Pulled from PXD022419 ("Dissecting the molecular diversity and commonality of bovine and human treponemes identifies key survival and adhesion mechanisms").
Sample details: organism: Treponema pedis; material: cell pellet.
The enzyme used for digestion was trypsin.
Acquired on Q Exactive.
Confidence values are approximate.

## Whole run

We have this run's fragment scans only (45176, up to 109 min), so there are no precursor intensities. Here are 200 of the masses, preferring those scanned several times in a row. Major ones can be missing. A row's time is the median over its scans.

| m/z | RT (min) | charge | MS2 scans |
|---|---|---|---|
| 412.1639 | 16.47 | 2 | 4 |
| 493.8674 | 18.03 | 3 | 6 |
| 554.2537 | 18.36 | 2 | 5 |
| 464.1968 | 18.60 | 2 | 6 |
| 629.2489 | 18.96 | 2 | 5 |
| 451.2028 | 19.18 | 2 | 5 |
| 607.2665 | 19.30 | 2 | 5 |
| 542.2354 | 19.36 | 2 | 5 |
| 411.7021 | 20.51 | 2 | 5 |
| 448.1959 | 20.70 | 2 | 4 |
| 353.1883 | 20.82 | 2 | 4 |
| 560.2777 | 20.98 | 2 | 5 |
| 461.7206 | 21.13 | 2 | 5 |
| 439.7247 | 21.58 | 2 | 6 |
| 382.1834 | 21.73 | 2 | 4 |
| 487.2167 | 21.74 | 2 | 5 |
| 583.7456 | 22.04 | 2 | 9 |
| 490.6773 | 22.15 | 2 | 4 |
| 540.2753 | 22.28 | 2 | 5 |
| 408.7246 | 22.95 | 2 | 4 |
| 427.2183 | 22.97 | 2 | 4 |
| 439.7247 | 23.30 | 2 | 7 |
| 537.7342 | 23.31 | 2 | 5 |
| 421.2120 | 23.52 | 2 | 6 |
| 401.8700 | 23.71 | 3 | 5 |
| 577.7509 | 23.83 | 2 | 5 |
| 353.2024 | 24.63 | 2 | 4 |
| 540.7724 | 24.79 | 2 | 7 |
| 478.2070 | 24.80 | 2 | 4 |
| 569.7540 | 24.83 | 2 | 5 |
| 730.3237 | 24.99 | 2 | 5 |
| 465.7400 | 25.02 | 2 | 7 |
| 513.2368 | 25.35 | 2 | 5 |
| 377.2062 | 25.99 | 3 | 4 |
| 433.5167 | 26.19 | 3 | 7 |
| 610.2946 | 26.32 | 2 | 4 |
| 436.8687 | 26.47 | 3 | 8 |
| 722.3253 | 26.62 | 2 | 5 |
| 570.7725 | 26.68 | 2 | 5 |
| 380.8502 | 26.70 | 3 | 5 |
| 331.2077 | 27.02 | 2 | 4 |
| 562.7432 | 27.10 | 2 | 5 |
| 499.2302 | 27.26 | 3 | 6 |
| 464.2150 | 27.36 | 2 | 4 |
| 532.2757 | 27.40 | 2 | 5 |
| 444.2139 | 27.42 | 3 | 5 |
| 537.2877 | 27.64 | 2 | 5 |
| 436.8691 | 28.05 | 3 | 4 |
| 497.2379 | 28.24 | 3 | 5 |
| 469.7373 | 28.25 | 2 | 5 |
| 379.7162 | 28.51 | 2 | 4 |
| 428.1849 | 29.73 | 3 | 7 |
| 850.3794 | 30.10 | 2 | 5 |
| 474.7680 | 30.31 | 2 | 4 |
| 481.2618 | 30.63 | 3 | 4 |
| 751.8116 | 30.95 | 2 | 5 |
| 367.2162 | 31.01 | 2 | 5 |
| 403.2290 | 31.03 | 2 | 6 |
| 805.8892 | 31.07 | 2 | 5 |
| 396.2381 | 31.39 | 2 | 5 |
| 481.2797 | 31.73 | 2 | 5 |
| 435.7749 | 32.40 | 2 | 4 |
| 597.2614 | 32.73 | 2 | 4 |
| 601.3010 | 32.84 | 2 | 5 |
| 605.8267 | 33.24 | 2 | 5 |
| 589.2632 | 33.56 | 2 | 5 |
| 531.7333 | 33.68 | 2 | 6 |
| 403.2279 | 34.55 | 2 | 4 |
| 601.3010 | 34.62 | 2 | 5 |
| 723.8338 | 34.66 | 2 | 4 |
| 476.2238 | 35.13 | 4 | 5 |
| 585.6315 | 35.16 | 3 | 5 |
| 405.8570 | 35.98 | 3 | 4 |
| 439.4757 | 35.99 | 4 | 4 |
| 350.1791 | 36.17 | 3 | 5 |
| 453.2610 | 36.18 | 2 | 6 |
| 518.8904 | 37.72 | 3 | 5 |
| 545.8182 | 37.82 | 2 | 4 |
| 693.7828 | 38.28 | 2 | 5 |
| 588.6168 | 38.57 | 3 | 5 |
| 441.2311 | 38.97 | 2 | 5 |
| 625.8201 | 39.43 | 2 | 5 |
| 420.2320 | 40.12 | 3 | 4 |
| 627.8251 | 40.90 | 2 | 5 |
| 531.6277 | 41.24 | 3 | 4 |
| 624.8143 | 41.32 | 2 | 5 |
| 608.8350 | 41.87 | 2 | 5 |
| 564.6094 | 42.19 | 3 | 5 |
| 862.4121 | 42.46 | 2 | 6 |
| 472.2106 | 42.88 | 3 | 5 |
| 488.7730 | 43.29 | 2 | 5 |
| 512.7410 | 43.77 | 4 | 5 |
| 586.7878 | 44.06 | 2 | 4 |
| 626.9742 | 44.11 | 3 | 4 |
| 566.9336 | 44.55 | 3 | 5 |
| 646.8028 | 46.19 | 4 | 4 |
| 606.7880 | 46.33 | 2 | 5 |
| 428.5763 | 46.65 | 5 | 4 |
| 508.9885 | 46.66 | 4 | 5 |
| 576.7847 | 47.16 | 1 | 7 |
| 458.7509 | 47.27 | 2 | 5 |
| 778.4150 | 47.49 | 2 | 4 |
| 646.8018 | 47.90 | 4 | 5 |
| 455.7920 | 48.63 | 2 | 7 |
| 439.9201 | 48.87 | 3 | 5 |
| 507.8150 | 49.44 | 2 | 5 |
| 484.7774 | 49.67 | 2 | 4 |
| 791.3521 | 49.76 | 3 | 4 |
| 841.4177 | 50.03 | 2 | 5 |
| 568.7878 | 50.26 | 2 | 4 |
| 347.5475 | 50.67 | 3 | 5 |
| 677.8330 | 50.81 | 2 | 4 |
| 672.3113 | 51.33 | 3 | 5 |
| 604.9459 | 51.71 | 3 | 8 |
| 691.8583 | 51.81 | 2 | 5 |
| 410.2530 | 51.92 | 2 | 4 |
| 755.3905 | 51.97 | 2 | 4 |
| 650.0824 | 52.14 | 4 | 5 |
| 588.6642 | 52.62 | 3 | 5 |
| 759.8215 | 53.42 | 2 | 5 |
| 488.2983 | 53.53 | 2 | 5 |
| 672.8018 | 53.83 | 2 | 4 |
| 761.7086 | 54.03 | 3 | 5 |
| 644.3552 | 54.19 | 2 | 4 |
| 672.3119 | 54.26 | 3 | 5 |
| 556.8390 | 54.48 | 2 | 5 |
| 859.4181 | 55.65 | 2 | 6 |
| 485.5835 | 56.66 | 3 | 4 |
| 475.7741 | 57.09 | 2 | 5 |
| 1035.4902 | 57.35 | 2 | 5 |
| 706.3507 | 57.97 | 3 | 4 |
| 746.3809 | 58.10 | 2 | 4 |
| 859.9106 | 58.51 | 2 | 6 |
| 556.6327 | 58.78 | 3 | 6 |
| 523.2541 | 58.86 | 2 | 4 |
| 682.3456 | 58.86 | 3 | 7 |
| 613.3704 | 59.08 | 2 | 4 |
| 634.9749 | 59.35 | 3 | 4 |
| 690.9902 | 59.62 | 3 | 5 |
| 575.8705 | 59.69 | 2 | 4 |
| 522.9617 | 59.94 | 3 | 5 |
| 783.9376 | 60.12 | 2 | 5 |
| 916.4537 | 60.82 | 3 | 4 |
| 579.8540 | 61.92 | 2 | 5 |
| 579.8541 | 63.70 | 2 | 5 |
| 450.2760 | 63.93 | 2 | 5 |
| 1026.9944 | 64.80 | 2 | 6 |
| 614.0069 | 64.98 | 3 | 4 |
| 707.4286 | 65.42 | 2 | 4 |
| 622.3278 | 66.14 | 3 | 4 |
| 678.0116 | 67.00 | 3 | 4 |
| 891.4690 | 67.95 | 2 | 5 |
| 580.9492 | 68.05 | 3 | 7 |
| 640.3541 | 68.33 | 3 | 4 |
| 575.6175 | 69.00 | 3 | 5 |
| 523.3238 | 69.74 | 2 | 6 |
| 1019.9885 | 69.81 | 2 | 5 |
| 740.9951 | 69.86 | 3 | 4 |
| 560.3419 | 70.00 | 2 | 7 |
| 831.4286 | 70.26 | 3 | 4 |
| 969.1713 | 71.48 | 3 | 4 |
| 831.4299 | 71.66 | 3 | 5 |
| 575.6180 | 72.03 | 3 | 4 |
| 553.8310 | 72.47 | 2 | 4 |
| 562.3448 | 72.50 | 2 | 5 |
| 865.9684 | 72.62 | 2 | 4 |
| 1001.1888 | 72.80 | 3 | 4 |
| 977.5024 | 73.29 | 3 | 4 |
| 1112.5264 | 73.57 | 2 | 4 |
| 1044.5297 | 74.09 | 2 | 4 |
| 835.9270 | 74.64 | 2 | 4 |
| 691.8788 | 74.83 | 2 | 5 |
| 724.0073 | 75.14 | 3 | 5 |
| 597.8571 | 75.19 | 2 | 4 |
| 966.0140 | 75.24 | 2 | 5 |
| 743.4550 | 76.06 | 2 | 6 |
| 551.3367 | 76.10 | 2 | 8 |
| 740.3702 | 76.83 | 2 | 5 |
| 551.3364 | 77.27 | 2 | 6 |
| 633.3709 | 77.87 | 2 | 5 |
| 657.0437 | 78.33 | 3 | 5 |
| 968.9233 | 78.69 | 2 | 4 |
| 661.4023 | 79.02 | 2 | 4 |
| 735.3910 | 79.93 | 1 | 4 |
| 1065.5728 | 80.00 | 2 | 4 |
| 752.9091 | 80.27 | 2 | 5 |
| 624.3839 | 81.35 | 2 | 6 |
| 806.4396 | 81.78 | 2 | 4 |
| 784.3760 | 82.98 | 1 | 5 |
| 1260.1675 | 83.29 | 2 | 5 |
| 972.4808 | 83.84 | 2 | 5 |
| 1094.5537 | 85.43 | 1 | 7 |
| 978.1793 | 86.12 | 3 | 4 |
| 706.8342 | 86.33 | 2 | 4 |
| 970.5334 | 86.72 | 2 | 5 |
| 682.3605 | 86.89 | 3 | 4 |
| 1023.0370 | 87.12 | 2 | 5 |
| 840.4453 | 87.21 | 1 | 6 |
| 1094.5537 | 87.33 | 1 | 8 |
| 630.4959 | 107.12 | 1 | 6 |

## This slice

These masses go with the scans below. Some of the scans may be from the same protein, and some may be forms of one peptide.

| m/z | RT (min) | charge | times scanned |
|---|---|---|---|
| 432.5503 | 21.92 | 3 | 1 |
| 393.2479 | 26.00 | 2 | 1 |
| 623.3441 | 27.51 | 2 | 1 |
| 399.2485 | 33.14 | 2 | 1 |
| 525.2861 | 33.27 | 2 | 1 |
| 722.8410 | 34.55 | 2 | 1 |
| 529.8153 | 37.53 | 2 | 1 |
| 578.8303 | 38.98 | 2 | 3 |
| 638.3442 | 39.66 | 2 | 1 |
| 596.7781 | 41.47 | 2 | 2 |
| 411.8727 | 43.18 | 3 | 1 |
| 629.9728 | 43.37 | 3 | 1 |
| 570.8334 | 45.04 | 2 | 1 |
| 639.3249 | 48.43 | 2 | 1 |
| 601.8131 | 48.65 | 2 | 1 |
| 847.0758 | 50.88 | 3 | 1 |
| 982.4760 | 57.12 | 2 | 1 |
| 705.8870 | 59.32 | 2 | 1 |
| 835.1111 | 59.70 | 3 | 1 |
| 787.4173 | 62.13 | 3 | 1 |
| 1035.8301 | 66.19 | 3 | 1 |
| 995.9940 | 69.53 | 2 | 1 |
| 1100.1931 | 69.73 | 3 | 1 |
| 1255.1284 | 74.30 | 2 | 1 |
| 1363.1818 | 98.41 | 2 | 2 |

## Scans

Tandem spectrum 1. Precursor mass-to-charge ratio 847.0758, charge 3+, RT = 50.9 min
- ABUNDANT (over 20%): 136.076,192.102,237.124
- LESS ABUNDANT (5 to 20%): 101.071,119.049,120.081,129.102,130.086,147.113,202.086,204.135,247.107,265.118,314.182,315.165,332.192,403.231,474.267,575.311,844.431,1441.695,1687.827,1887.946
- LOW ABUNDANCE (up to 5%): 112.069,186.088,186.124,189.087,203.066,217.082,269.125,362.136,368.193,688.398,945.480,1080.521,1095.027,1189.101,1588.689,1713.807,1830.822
Best hit: YTDSGQTVFVGDRDFYLTAAQGK
Certainty: 99%
From: Methyl-accepting chemotaxis protein (TPE_1408, S5ZZV9, Treponema pedis)
Identified fragments:
Imm-Q	101.071
Imm-F	120.081
y1-H2O+	129.102
y1-NH3+	130.086
Imm-Y	136.076
y1+	147.113
int GQ	186.088
y2-H2O+	186.124
int TD-CO	189.087
int DS	203.066
y2+	204.135
int TD	217.082
a2+	237.124
b2-H2O+	247.107
b2+	265.118
y3-H2O+	314.182
y3-NH3+	315.165
y3+	332.192
b3-H2O+	362.136
y4+	403.231
y5+	474.267
y6+	575.311
y7+	688.398
y15++	844.431
y20++	1080.521
y13+	1441.695
y15+	1687.827
y17+	1887.946

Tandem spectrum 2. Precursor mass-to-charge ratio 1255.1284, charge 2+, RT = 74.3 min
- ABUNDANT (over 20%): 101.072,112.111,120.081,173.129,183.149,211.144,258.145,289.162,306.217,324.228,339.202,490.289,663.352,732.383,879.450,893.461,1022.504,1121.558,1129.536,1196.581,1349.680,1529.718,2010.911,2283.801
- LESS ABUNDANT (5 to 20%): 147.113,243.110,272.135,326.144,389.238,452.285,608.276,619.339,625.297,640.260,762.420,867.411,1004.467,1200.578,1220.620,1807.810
Best hit: LPLQGNDEITDLASYFNQTIEK
Certainty: 99%
From: Methyl-accepting chemotaxis protein (TPE_1408, S5ZZV9, Treponema pedis)
Identified fragments:
Imm-Q	101.072
Imm-F	120.081
y1+	147.113
a2+	183.149
b2+	211.144
int NQ	243.110
y2-H2O+	258.145
b3-H2O+	306.217
b3+	324.228
int PLQ	339.202
y3+	389.238
b4+	452.285
y4+	490.289
y6+	732.383
b8+	867.411
y7+	879.450
y9+	1129.536
b11+	1196.581
y10+	1200.578
y13+	1529.718

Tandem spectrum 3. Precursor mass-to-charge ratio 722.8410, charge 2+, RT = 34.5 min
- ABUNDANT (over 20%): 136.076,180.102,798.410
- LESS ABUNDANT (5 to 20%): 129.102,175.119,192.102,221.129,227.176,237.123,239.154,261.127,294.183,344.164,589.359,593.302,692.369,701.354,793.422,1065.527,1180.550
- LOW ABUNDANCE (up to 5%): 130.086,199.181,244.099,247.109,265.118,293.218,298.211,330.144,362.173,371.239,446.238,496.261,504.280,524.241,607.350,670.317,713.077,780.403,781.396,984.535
Relative to scan 1, the neutral mass is about 1094.54 Da lighter. Shared peaks include that scan's b2+. Shifted by that mass: that scan's y15+ to 593.302 (y5+ here), y17+ to 793.422 (y7+ here).
Best hit: YTDSGQTVFVGDR
Certainty: 99%
From: Methyl-accepting chemotaxis protein (TPE_1408, S5ZZV9, Treponema pedis)
Identified fragments:
Imm-Y	136.076
y1+	175.119
a2+	237.123
b2-H2O+	247.109
b2+	265.118
y3-NH3+	330.144
y4+	446.238
y5+	593.302
y6+	692.369
y7+	793.422
y10+	1065.527
y11+	1180.550

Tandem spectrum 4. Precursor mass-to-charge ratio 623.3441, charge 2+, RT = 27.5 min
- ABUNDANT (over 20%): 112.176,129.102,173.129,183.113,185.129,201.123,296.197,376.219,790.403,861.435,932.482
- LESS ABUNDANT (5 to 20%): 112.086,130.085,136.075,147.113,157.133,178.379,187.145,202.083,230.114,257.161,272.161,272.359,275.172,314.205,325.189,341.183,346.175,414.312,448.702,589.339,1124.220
Best hit: ISIAASNNVTQK
Certainty: 99%
From: Methyl-accepting chemotaxis protein (TPE_1408, S5ZZV9, Treponema pedis)
Identified fragments:
y1-H2O+	129.102
y1-NH3+	130.085
y1+	147.113
int IA-CO	157.133
a2+	173.129
b2-H2O+	183.113
int IA	185.129
b2+	201.123
int SN	202.083
int TQ	230.114
y2-H2O+	257.161
int SIA	272.161
y2+	275.172
b3-H2O+	296.197
b3+	314.205
y3+	376.219
y5+	589.339
y7+	790.403
y8+	861.435
y9+	932.482

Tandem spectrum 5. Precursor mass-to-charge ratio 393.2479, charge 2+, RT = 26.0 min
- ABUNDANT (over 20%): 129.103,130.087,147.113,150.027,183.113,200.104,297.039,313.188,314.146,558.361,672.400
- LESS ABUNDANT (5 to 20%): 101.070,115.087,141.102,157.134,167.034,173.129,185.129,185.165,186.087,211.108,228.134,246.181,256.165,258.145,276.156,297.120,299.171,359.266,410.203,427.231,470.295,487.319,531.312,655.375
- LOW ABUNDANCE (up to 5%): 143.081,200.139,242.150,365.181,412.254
Best hit: LNAQLVK
Certainty: 95%
From: Uridylate kinase (pyrH, S5ZWB9, Treponema pedis)
Identified fragments:
Imm-Q	101.070
y1-H2O+	129.103
y1-NH3+	130.087
y1+	147.113
a2+	200.139
b2-NH3+	211.108
b2+	228.134
y2+	246.181
b3+	299.171
int AQL	313.188
int NAQ	314.146
y3+	359.266
b4-NH3+	410.203
int AQLV	412.254
b4+	427.231
y4-NH3+	470.295
y4+	487.319
y5+	558.361
y6-NH3+	655.375
y6+	672.400

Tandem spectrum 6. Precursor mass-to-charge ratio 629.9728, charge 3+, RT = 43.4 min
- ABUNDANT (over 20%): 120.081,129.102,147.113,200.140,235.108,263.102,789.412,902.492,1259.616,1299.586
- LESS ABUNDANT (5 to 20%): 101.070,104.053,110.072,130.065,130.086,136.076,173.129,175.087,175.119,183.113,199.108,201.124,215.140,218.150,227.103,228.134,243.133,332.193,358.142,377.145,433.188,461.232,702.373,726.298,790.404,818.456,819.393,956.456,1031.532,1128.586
Best hit: DFNLVSQQHNMIENAK
Certainty: 99%
From: Methyl-accepting chemotaxis protein (TPE_1408, S5ZZV9, Treponema pedis)
Identified fragments:
Imm-Q	101.070
Imm-M	104.053
Imm-H	110.072
Imm-F	120.081
y1-H2O+	129.102
y1-NH3+	130.086
y1+	147.113
y2-H2O+	200.140
y2-NH3+	201.124
int IE-CO	215.140
y2+	218.150
int NL	228.134
a2+	235.108
int IE	243.133
b2+	263.102
y3+	332.193
b3+	377.145
y4+	461.232
y8+	956.456

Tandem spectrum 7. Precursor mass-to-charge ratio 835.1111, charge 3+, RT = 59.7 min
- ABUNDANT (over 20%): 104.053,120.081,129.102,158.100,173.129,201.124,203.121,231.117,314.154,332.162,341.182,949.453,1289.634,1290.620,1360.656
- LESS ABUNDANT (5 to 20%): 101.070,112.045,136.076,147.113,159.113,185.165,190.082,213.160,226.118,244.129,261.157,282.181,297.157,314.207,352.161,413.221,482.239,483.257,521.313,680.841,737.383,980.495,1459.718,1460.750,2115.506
Best hit: MVTVLSVGGSIVAPDKPDTDFLNK
Certainty: 90%
From: Uridylate kinase (pyrH, S5ZWB9, Treponema pedis)
Identified fragments:
Imm-M	104.053
Imm-F	120.081
y1-H2O+	129.102
y1+	147.113
int VT-CO	173.129
int VL-CO	185.165
int VT	201.124
a2+	203.121
int VL	213.160
b2+	231.117
y2-NH3+	244.129
y2+	261.157
b3-H2O+	314.154
int TVL	314.207
b3+	332.162
int PDK	341.182
b4-H2O+	413.221
y4+	521.313
y12++	680.841
y6+	737.383
y8+	949.453
y19++	980.495
y11+	1289.634
y12+	1360.656
y13+	1459.718

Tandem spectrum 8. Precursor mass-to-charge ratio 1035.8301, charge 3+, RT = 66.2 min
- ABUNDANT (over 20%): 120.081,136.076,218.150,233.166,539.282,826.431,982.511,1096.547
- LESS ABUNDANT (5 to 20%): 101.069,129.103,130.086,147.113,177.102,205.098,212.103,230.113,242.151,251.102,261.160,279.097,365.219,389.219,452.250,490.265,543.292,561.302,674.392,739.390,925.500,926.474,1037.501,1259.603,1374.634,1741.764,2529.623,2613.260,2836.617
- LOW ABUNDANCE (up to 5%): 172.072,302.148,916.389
Best hit: FLQTALNSSESSVGFYDYNGVSSISSFAK
Certainty: 99%
From: Methyl-accepting chemotaxis protein (TPE_1408, S5ZZV9, Treponema pedis)
Identified fragments:
Imm-Q	101.069
Imm-F	120.081
y1-H2O+	129.103
y1-NH3+	130.086
Imm-Y	136.076
y1+	147.113
int NG	172.072
int GF-CO	177.102
int GF	205.098
int QT-H2O	212.103
y2+	218.150
int QT	230.113
a2+	233.166
int LQ	242.151
int YD-CO	251.102
b2+	261.160
int YD	279.097
y3+	365.219
b3+	389.219
y4+	452.250
b4+	490.265
y5+	539.282
b5-H2O+	543.292
b5+	561.302
b6+	674.392
y7+	739.390
y8+	826.431
y9+	925.500
y10+	982.511
y11+	1096.547
y13+	1374.634

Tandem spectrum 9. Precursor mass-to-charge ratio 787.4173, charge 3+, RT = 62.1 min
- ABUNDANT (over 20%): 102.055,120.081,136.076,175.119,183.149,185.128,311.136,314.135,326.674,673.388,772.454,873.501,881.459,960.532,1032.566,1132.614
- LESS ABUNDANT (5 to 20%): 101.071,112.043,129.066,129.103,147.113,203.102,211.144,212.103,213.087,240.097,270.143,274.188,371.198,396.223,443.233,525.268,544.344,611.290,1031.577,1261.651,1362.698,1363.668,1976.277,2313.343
Best hit: QQALTQAASVTETASTVEE[+14.0157]IIR
Certainty: 35%
From: Methyl-accepting chemotaxis protein (TPE_1408, S5ZZV9, Treponema pedis), if the peptide is right
Identified fragments:
a1+	101.071
Imm-E	102.055
y1+	175.119
int AL	185.128
b2-NH3+	240.097
b3-NH3+	311.136
b5-NH3+	525.268
y4+	544.344
y5+	673.388
y6+	772.454
y7+	873.501
y8+	960.532
y9+	1031.577
y10+	1132.614
y11+	1261.651
y12+	1362.698

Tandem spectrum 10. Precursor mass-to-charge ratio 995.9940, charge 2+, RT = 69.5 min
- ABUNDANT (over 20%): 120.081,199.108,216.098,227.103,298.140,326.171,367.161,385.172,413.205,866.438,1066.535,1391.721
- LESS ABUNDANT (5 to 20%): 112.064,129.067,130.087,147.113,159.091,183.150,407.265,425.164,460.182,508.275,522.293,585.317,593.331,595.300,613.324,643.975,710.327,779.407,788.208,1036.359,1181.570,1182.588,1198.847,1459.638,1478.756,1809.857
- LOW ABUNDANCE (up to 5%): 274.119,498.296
Best hit: TNPEASPIDSISWADFIK
Certainty: 99%
From: Uridylate kinase (pyrH, S5ZWB9, Treponema pedis)
Identified fragments:
Imm-F	120.081
y1-NH3+	130.087
y1+	147.113
Imm-W	159.091
b2+	216.098
int PEA	298.140
int PID	326.171
int PEAS	385.172
y3+	407.265
int SPID	413.205
b4-NH3+	425.164
int SWAD	460.182
y4+	522.293
y5+	593.331
int PIDSIS	613.324
y6+	779.407
y7+	866.438
y10+	1181.570
y12+	1391.721
y13+	1478.756

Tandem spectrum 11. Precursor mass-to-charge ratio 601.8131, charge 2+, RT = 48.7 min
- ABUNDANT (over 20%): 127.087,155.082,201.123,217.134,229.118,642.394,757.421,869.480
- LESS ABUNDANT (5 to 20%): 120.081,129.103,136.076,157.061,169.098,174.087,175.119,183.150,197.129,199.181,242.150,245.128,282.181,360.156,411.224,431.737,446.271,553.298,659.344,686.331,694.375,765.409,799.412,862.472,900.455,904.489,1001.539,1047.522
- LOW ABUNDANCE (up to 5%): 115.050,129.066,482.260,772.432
Best hit: NSPFDPVASLR
Certainty: 99%
From: Uridylate kinase (pyrH, S5ZWB9, Treponema pedis)
Identified fragments:
Imm-F	120.081
a2+	174.087
y1+	175.119
int PFD	360.156
y4+	446.271
y6+	642.394
y7+	757.421
y8+	904.489
y9+	1001.539

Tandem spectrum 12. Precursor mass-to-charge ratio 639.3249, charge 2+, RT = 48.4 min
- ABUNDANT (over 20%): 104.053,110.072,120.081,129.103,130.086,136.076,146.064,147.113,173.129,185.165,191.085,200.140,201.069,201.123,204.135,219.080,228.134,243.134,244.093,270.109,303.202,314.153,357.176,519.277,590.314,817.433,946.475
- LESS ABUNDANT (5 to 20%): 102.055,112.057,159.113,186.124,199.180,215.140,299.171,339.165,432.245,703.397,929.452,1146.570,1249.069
Best hit: MSIENLASEVGK
Certainty: 99%
From: Methyl-accepting chemotaxis protein (TPE_1408, S5ZZV9, Treponema pedis)
Identified fragments:
Imm-E	102.055
Imm-M	104.053
y1-H2O+	129.103
y1-NH3+	130.086
y1+	147.113
int SI-CO	173.129
y2-H2O+	186.124
a2+	191.085
int NL-CO	200.140
b2-H2O+	201.069
int SI	201.123
y2+	204.135
int IE-CO	215.140
b2+	219.080
int NL	228.134
int IE	243.134
int EN	244.093
int NLA	299.171
y3+	303.202
b3-H2O+	314.153
int IEN-H2O	339.165
int IEN	357.176
y4+	432.245
y5+	519.277
y6+	590.314
y7+	703.397
y8+	817.433
y9-NH3+	929.452
y9+	946.475

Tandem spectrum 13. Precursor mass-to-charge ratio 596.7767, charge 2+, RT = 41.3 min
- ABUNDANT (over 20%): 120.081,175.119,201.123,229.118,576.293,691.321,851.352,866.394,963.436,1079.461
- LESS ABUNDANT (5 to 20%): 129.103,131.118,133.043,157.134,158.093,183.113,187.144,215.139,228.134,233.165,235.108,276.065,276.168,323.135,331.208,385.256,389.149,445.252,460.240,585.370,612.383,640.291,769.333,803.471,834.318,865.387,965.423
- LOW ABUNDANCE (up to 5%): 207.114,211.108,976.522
Best hit: LDIC[+57.0215]DMNGVR
Certainty: 99%
From: Methyl-accepting chemotaxis protein (TPE_1408, S5ZZV9, Treponema pedis)
Identified fragments:
Imm-C(cam)	133.043
y1-NH3+	158.093
y1+	175.119
a2+	201.123
b2-H2O+	211.108
b2+	229.118
int C[+57.0215]D	276.065
y3+	331.208
int DIC[+57.0215]	389.149
y4+	445.252
y5+	576.293
y6+	691.321
y7-NH3+	834.318
y7+	851.352
y9+	1079.461

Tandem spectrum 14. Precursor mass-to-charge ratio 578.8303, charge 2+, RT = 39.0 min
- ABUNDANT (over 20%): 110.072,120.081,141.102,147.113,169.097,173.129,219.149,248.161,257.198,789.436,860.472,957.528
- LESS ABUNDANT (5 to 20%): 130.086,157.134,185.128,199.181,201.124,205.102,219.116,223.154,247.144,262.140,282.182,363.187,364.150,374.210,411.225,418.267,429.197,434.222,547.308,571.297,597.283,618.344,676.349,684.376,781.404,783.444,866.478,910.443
Best hit: LIM[+15.9949]VIGGGGPAR
Certainty: 90%
From: Uridylate kinase (pyrH, S5ZWB9, Treponema pedis)
Identified fragments:
a2+	199.181
b3+	374.210
y7+	571.297
y8+	684.376
y9+	783.444
y10-CH4SO+	866.478
Likely also present: SIPAIEEGITK (2+, m/z 579.33): y1+ 147.113, b2+ 201.124, y2+ 248.161, y4+ 418.267, y5+ 547.308, y6+ 676.349, y7+ 789.436, y8+ 860.472, y9+ 957.528

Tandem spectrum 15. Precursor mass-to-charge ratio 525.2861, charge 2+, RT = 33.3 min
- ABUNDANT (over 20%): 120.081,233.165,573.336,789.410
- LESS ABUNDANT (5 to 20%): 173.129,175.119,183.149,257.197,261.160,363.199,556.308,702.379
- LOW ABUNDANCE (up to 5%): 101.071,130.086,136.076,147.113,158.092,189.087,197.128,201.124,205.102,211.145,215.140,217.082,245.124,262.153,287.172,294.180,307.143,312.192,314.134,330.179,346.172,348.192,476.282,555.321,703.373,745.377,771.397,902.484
Best hit: FISEPITSR
Certainty: 99%
From: Methyl-accepting chemotaxis protein (TPE_1408, S5ZZV9, Treponema pedis)
Identified fragments:
Imm-F	120.081
y1-NH3+	158.092
int IS-CO	173.129
y1+	175.119
int PI-CO	183.149
int TS	189.087
int IT-H2O	197.128
int IS	201.124
int PI	211.145
int IT	215.140
int SE	217.082
a2+	233.165
y2-NH3+	245.124
b2+	261.160
y2+	262.153
y5++	287.172
int PIT-H2O	294.180
int PIT	312.192
int SEP	314.134
b3-H2O+	330.179
y3-NH3+	346.172
b3+	348.192
y3+	363.199
y4+	476.282
y5-H2O+	555.321
y5-NH3+	556.308
y5+	573.336
y6+	702.379
y7-H2O+	771.397
y7+	789.410

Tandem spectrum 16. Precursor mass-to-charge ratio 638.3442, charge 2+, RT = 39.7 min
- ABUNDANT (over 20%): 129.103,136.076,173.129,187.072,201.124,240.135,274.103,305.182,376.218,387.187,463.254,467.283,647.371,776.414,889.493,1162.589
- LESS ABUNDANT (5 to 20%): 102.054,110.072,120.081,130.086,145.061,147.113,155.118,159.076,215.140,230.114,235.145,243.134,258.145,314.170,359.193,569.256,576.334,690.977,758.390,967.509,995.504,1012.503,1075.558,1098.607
Best hit: LSGEIEALSAASK
Certainty: 99%
From: Methyl-accepting chemotaxis protein (TPE_1408, S5ZZV9, Treponema pedis)
Identified fragments:
Imm-E	102.054
y1-H2O+	129.103
y1-NH3+	130.086
int SG	145.061
y1+	147.113
int SA	159.076
a2+	173.129
int GE	187.072
b2+	201.124
int EI-CO	215.140
int SAA	230.114
b3-H2O+	240.135
int EI	243.134
b3+	258.145
int SGE	274.103
y3+	305.182
int IEA	314.170
y4-NH3+	359.193
y4+	376.218
b4+	387.187
y5+	463.254
y6+	576.334
y7+	647.371
y8+	776.414
y9+	889.493
y11+	1075.558
y12+	1162.589

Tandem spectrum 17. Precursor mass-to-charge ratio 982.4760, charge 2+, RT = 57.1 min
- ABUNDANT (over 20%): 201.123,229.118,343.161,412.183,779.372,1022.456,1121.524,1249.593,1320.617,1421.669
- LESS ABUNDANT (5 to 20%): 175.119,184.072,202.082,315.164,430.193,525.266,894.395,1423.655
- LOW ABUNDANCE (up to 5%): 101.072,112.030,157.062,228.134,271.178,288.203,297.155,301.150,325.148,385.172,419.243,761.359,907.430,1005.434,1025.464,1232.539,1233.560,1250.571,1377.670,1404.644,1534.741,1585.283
Best hit: DINSITAQVQDGSSEMLR
Certainty: 99%
From: Methyl-accepting chemotaxis protein (TPE_1408, S5ZZV9, Treponema pedis)
Identified fragments:
Imm-Q	101.072
y1+	175.119
int NS-H2O	184.072
a2+	201.123
int NS	202.082
int IN	228.134
b2+	229.118
y2-NH3+	271.178
y2+	288.203
int TAQ	301.150
a3+	315.164
b3-H2O+	325.148
b3+	343.161
b4-H2O+	412.183
y3+	419.243
b4+	430.193
b5-H2O+	525.266
y7-H2O+	761.359
y7+	779.372
y8+	894.395
y9-NH3+	1005.434
y9+	1022.456
y10+	1121.524
y11+	1249.593
y12+	1320.617
y13-NH3+	1404.644
y13+	1421.669
y14+	1534.741

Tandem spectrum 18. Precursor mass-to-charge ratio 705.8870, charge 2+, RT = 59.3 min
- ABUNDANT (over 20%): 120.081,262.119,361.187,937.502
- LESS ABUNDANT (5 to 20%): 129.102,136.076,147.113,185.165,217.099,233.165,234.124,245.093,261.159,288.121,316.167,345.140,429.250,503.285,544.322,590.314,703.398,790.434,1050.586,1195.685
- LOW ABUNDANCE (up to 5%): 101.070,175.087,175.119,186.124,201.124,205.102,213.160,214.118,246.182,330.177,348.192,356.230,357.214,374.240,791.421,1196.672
Best hit: FNVIFSLSEQVK
Certainty: 99%
From: Methyl-accepting chemotaxis protein (TPE_1408, S5ZZV9, Treponema pedis)
Identified fragments:
Imm-Q	101.070
Imm-F	120.081
y1-H2O+	129.102
y1+	147.113
int VI-CO	185.165
int NV-CO	186.124
int SL	201.124
int VI	213.160
int NV	214.118
int IF-CO	233.165
a2+	234.124
b2-NH3+	245.093
y2+	246.182
int IF	261.159
b2+	262.119
int SEQ	345.140
int IFS	348.192
y3-H2O+	356.230
y3-NH3+	357.214
b3+	361.187
y3+	374.240
y4+	503.285
y5+	590.314
y6+	703.398
y7+	790.434
y8+	937.502
y9+	1050.586

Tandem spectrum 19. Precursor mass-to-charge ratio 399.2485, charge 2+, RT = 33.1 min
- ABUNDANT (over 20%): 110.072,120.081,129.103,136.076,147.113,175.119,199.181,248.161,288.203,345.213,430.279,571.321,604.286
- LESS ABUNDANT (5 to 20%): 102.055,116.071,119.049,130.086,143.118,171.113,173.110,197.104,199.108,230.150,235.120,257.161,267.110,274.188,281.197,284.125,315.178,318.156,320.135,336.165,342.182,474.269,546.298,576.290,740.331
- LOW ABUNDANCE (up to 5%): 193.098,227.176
Best hit: IIPADLR
Certainty: 80%
Alternatives: LIPADIR (confidence 10%)
From: HAMP domain-containing protein (FUT82_10810, A0AAE6IUF8, Treponema phagedenis)
Identified fragments (first sequence):
y1+	175.119
a2+	199.181
b2+	227.176
int PAD	284.125
y2+	288.203
y4+	474.269
y5+	571.321

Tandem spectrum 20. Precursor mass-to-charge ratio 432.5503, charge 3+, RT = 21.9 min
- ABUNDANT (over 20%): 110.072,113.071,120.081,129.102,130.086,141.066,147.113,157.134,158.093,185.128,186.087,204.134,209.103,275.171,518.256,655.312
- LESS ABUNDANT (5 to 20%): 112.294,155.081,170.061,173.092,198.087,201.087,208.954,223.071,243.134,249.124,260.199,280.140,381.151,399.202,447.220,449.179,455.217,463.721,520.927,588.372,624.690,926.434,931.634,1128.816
Best hit: NAAIEAAHAGDAGK
Certainty: 99%
From: Methyl-accepting chemotaxis protein (TPE_1408, S5ZZV9, Treponema pedis)
Identified fragments:
Imm-H	110.072
y1-H2O+	129.102
y1-NH3+	130.086
y1+	147.113
int AI-CO	157.134
a2+	158.093
int EA-CO	173.092
int AI	185.128
b2+	186.087
int EA	201.087
y2+	204.134
int AH	209.103
int IE	243.134
y3+	275.171
int AAH	280.140
int HAGD	381.151
y9++	399.202
y5+	447.220
y10++	463.721
y6+	518.256
y7+	655.312
y10+	926.434

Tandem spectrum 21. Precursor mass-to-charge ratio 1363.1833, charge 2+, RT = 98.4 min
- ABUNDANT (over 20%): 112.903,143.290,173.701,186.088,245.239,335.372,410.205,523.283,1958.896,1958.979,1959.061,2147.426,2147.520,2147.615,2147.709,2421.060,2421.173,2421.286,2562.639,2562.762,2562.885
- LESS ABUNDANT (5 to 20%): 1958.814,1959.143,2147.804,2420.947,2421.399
Best hit: unassigned

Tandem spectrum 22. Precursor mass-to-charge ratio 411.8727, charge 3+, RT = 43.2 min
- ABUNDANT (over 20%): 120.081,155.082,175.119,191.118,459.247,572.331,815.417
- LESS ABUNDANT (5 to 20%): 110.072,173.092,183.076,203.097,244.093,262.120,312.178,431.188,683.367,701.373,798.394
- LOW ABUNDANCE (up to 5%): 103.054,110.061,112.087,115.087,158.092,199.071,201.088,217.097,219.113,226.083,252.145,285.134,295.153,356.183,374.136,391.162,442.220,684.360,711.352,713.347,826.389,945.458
Best hit: EAAFNELFHR
Certainty: 99%
From: Methyl-accepting chemotaxis protein (TPE_1408, S5ZZV9, Treponema pedis)
Identified fragments:
Imm-H	110.072
Imm-R-NH3	112.087
Imm-F	120.081
y1-NH3+	158.092
a2+	173.092
y1+	175.119
b2-H2O+	183.076
int AF-CO	191.118
b2+	201.088
int AF	219.113
int NE-H2O	226.083
int NE	244.093
int FN	262.120
int FH	285.134
y2-NH3+	295.153
y2+	312.178
int FNE	391.162
y3-NH3+	442.220
y3+	459.247
y4+	572.331
y5-H2O+	683.367
y5+	701.373
y6-NH3+	798.394
y6+	815.417
y7-NH3+	945.458

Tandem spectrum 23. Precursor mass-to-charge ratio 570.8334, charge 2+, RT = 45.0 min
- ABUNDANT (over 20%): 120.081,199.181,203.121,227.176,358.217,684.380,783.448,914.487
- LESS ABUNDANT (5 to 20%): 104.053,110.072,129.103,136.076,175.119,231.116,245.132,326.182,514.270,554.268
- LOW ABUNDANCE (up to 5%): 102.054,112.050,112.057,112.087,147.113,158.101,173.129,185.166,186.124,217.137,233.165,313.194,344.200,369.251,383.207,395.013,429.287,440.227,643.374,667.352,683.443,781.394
Relative to scan 14, this peptide measures about 15.99 Da lighter. The peaks in common include scan 14's y8+ and y9+. Shifted by that mass: scan 14's b3+ to 358.217.
Best hit: LIMVIGGGGPAR
Certainty: 90%
From: Uridylate kinase (pyrH, S5ZWB9, Treponema pedis)
Identified fragments:
Imm-M	104.053
Imm-R-NH3	112.087
y1+	175.119
a2+	199.181
int MV-CO	203.121
int IM-CO	217.137
b2+	227.176
int MV	231.116
int IM	245.132
y3-NH3+	326.182
int IMV	344.200
b3+	358.217
y4-NH3+	383.207
y5-NH3+	440.227
y6+	514.270
y7-NH3+	554.268
y8-NH3+	667.352
y8+	684.380
y9+	783.448
y10+	914.487

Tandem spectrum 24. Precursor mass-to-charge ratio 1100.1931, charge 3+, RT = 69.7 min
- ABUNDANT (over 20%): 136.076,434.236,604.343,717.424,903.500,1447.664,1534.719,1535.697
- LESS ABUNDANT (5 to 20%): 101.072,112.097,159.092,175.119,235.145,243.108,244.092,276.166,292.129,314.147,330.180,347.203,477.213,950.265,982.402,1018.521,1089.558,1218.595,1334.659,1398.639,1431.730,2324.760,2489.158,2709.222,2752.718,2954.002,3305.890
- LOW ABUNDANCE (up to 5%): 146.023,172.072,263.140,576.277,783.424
Best hit: VYQNAYNEIAALSGGNVSNDEADWIGISATR
Certainty: 90%
From: Uridylate kinase (pyrH, S5ZWB9, Treponema pedis)
Identified fragments:
Imm-Q	101.072
Imm-Y	136.076
Imm-W	159.092
int GN	172.072
y1+	175.119
a2+	235.145
int QN	243.108
int NE	244.092
b2+	263.140
y2+	276.166
int YQ	292.129
int QNA	314.147
y3-NH3+	330.180
y3+	347.203
y4+	434.236
b5+	576.277
y6+	604.343
y7+	717.424
y8+	903.500
y9+	1018.521
y10+	1089.558
y11+	1218.595
y13+	1447.664
y14+	1534.719

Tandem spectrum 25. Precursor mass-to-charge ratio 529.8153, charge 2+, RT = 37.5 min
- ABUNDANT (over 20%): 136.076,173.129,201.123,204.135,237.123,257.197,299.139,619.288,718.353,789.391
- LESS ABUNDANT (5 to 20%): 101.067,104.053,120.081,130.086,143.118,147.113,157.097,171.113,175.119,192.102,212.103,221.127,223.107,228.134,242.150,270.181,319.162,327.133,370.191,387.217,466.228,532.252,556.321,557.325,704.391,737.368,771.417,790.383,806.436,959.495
Best hit: TVVNLSNIAK
Certainty: 25%
From: Uridylate kinase (pyrH, S5ZWB9, Treponema pedis), if the peptide is right
Identified fragments:
y1-NH3+	130.086
y1+	147.113
a2+	173.129
b2+	201.123

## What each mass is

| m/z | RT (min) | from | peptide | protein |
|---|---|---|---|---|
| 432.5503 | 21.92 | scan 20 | NAAIEAAHAGDAGK | Methyl-accepting chemotaxis protein (S5ZZV9) |
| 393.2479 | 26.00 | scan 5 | LNAQLVK | pyrH |
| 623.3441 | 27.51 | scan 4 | ISIAASNNVTQK | Methyl-accepting chemotaxis protein (S5ZZV9) |
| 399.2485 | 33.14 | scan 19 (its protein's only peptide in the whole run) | IIPADLR (I or L uncertain) | HAMP domain-containing protein (A0AAE6IUF8) (rests on one peptide) |
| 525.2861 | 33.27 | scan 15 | FISEPITSR | Methyl-accepting chemotaxis protein (S5ZZV9) |
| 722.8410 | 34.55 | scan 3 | YTDSGQTVFVGDR | Methyl-accepting chemotaxis protein (S5ZZV9) |
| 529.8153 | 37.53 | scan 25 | TVVNLSNIAK (only a guess) | pyrH, if the peptide is right |
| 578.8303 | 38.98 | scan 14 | LIM[+15.9949]VIGGGGPAR | pyrH |
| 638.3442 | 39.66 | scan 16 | LSGEIEALSAASK | Methyl-accepting chemotaxis protein (S5ZZV9) |
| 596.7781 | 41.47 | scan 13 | LDIC[+57.0215]DMNGVR | Methyl-accepting chemotaxis protein (S5ZZV9) |
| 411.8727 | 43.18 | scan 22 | EAAFNELFHR | Methyl-accepting chemotaxis protein (S5ZZV9) |
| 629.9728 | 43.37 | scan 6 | DFNLVSQQHNMIENAK | Methyl-accepting chemotaxis protein (S5ZZV9) |
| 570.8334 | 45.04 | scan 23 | LIMVIGGGGPAR | pyrH |
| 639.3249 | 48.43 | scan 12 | MSIENLASEVGK | Methyl-accepting chemotaxis protein (S5ZZV9) |
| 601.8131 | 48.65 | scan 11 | NSPFDPVASLR | pyrH |
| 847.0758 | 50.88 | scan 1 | YTDSGQTVFVGDRDFYLTAAQGK | Methyl-accepting chemotaxis protein (S5ZZV9) |
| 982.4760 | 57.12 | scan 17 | DINSITAQVQDGSSEMLR | Methyl-accepting chemotaxis protein (S5ZZV9) |
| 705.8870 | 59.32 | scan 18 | FNVIFSLSEQVK | Methyl-accepting chemotaxis protein (S5ZZV9) |
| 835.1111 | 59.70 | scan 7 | MVTVLSVGGSIVAPDKPDTDFLNK | pyrH |
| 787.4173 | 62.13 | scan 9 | QQALTQAASVTETASTVEE[+14.0157]IIR (only a guess) | Methyl-accepting chemotaxis protein (S5ZZV9), if the peptide is right |
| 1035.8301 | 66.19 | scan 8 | FLQTALNSSESSVGFYDYNGVSSISSFAK | Methyl-accepting chemotaxis protein (S5ZZV9) |
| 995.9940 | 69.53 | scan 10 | TNPEASPIDSISWADFIK | pyrH |
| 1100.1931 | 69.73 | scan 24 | VYQNAYNEIAALSGGNVSNDEADWIGISATR | pyrH |
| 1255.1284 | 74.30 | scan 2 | LPLQGNDEITDLASYFNQTIEK | Methyl-accepting chemotaxis protein (S5ZZV9) |
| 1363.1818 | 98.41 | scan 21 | unknown | - |

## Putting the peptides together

- Scans 1, 2, 3, 4, 6, 8, 12, 13, 15, 16, 17, 18, 20 and 22: 14 peptides of Methyl-accepting chemotaxis protein (TPE_1408, S5ZZV9, Treponema pedis). These scans cover residues 94-136, 138-146, 208-223, 234-262, 337-358, 480-491, 519-532, 562-574, 580-591, 617-634 and 683-694 of its 697 residues. Scan 9 may belong here too.
- Scans 5, 7, 10, 11, 14, 23 and 24: 6 peptides of Uridylate kinase (pyrH, S5ZWB9, Treponema pedis). These scans cover residues 1-24, 41-90, 159-176 and 187-197 of its 231 residues. Scan 25 may belong here too.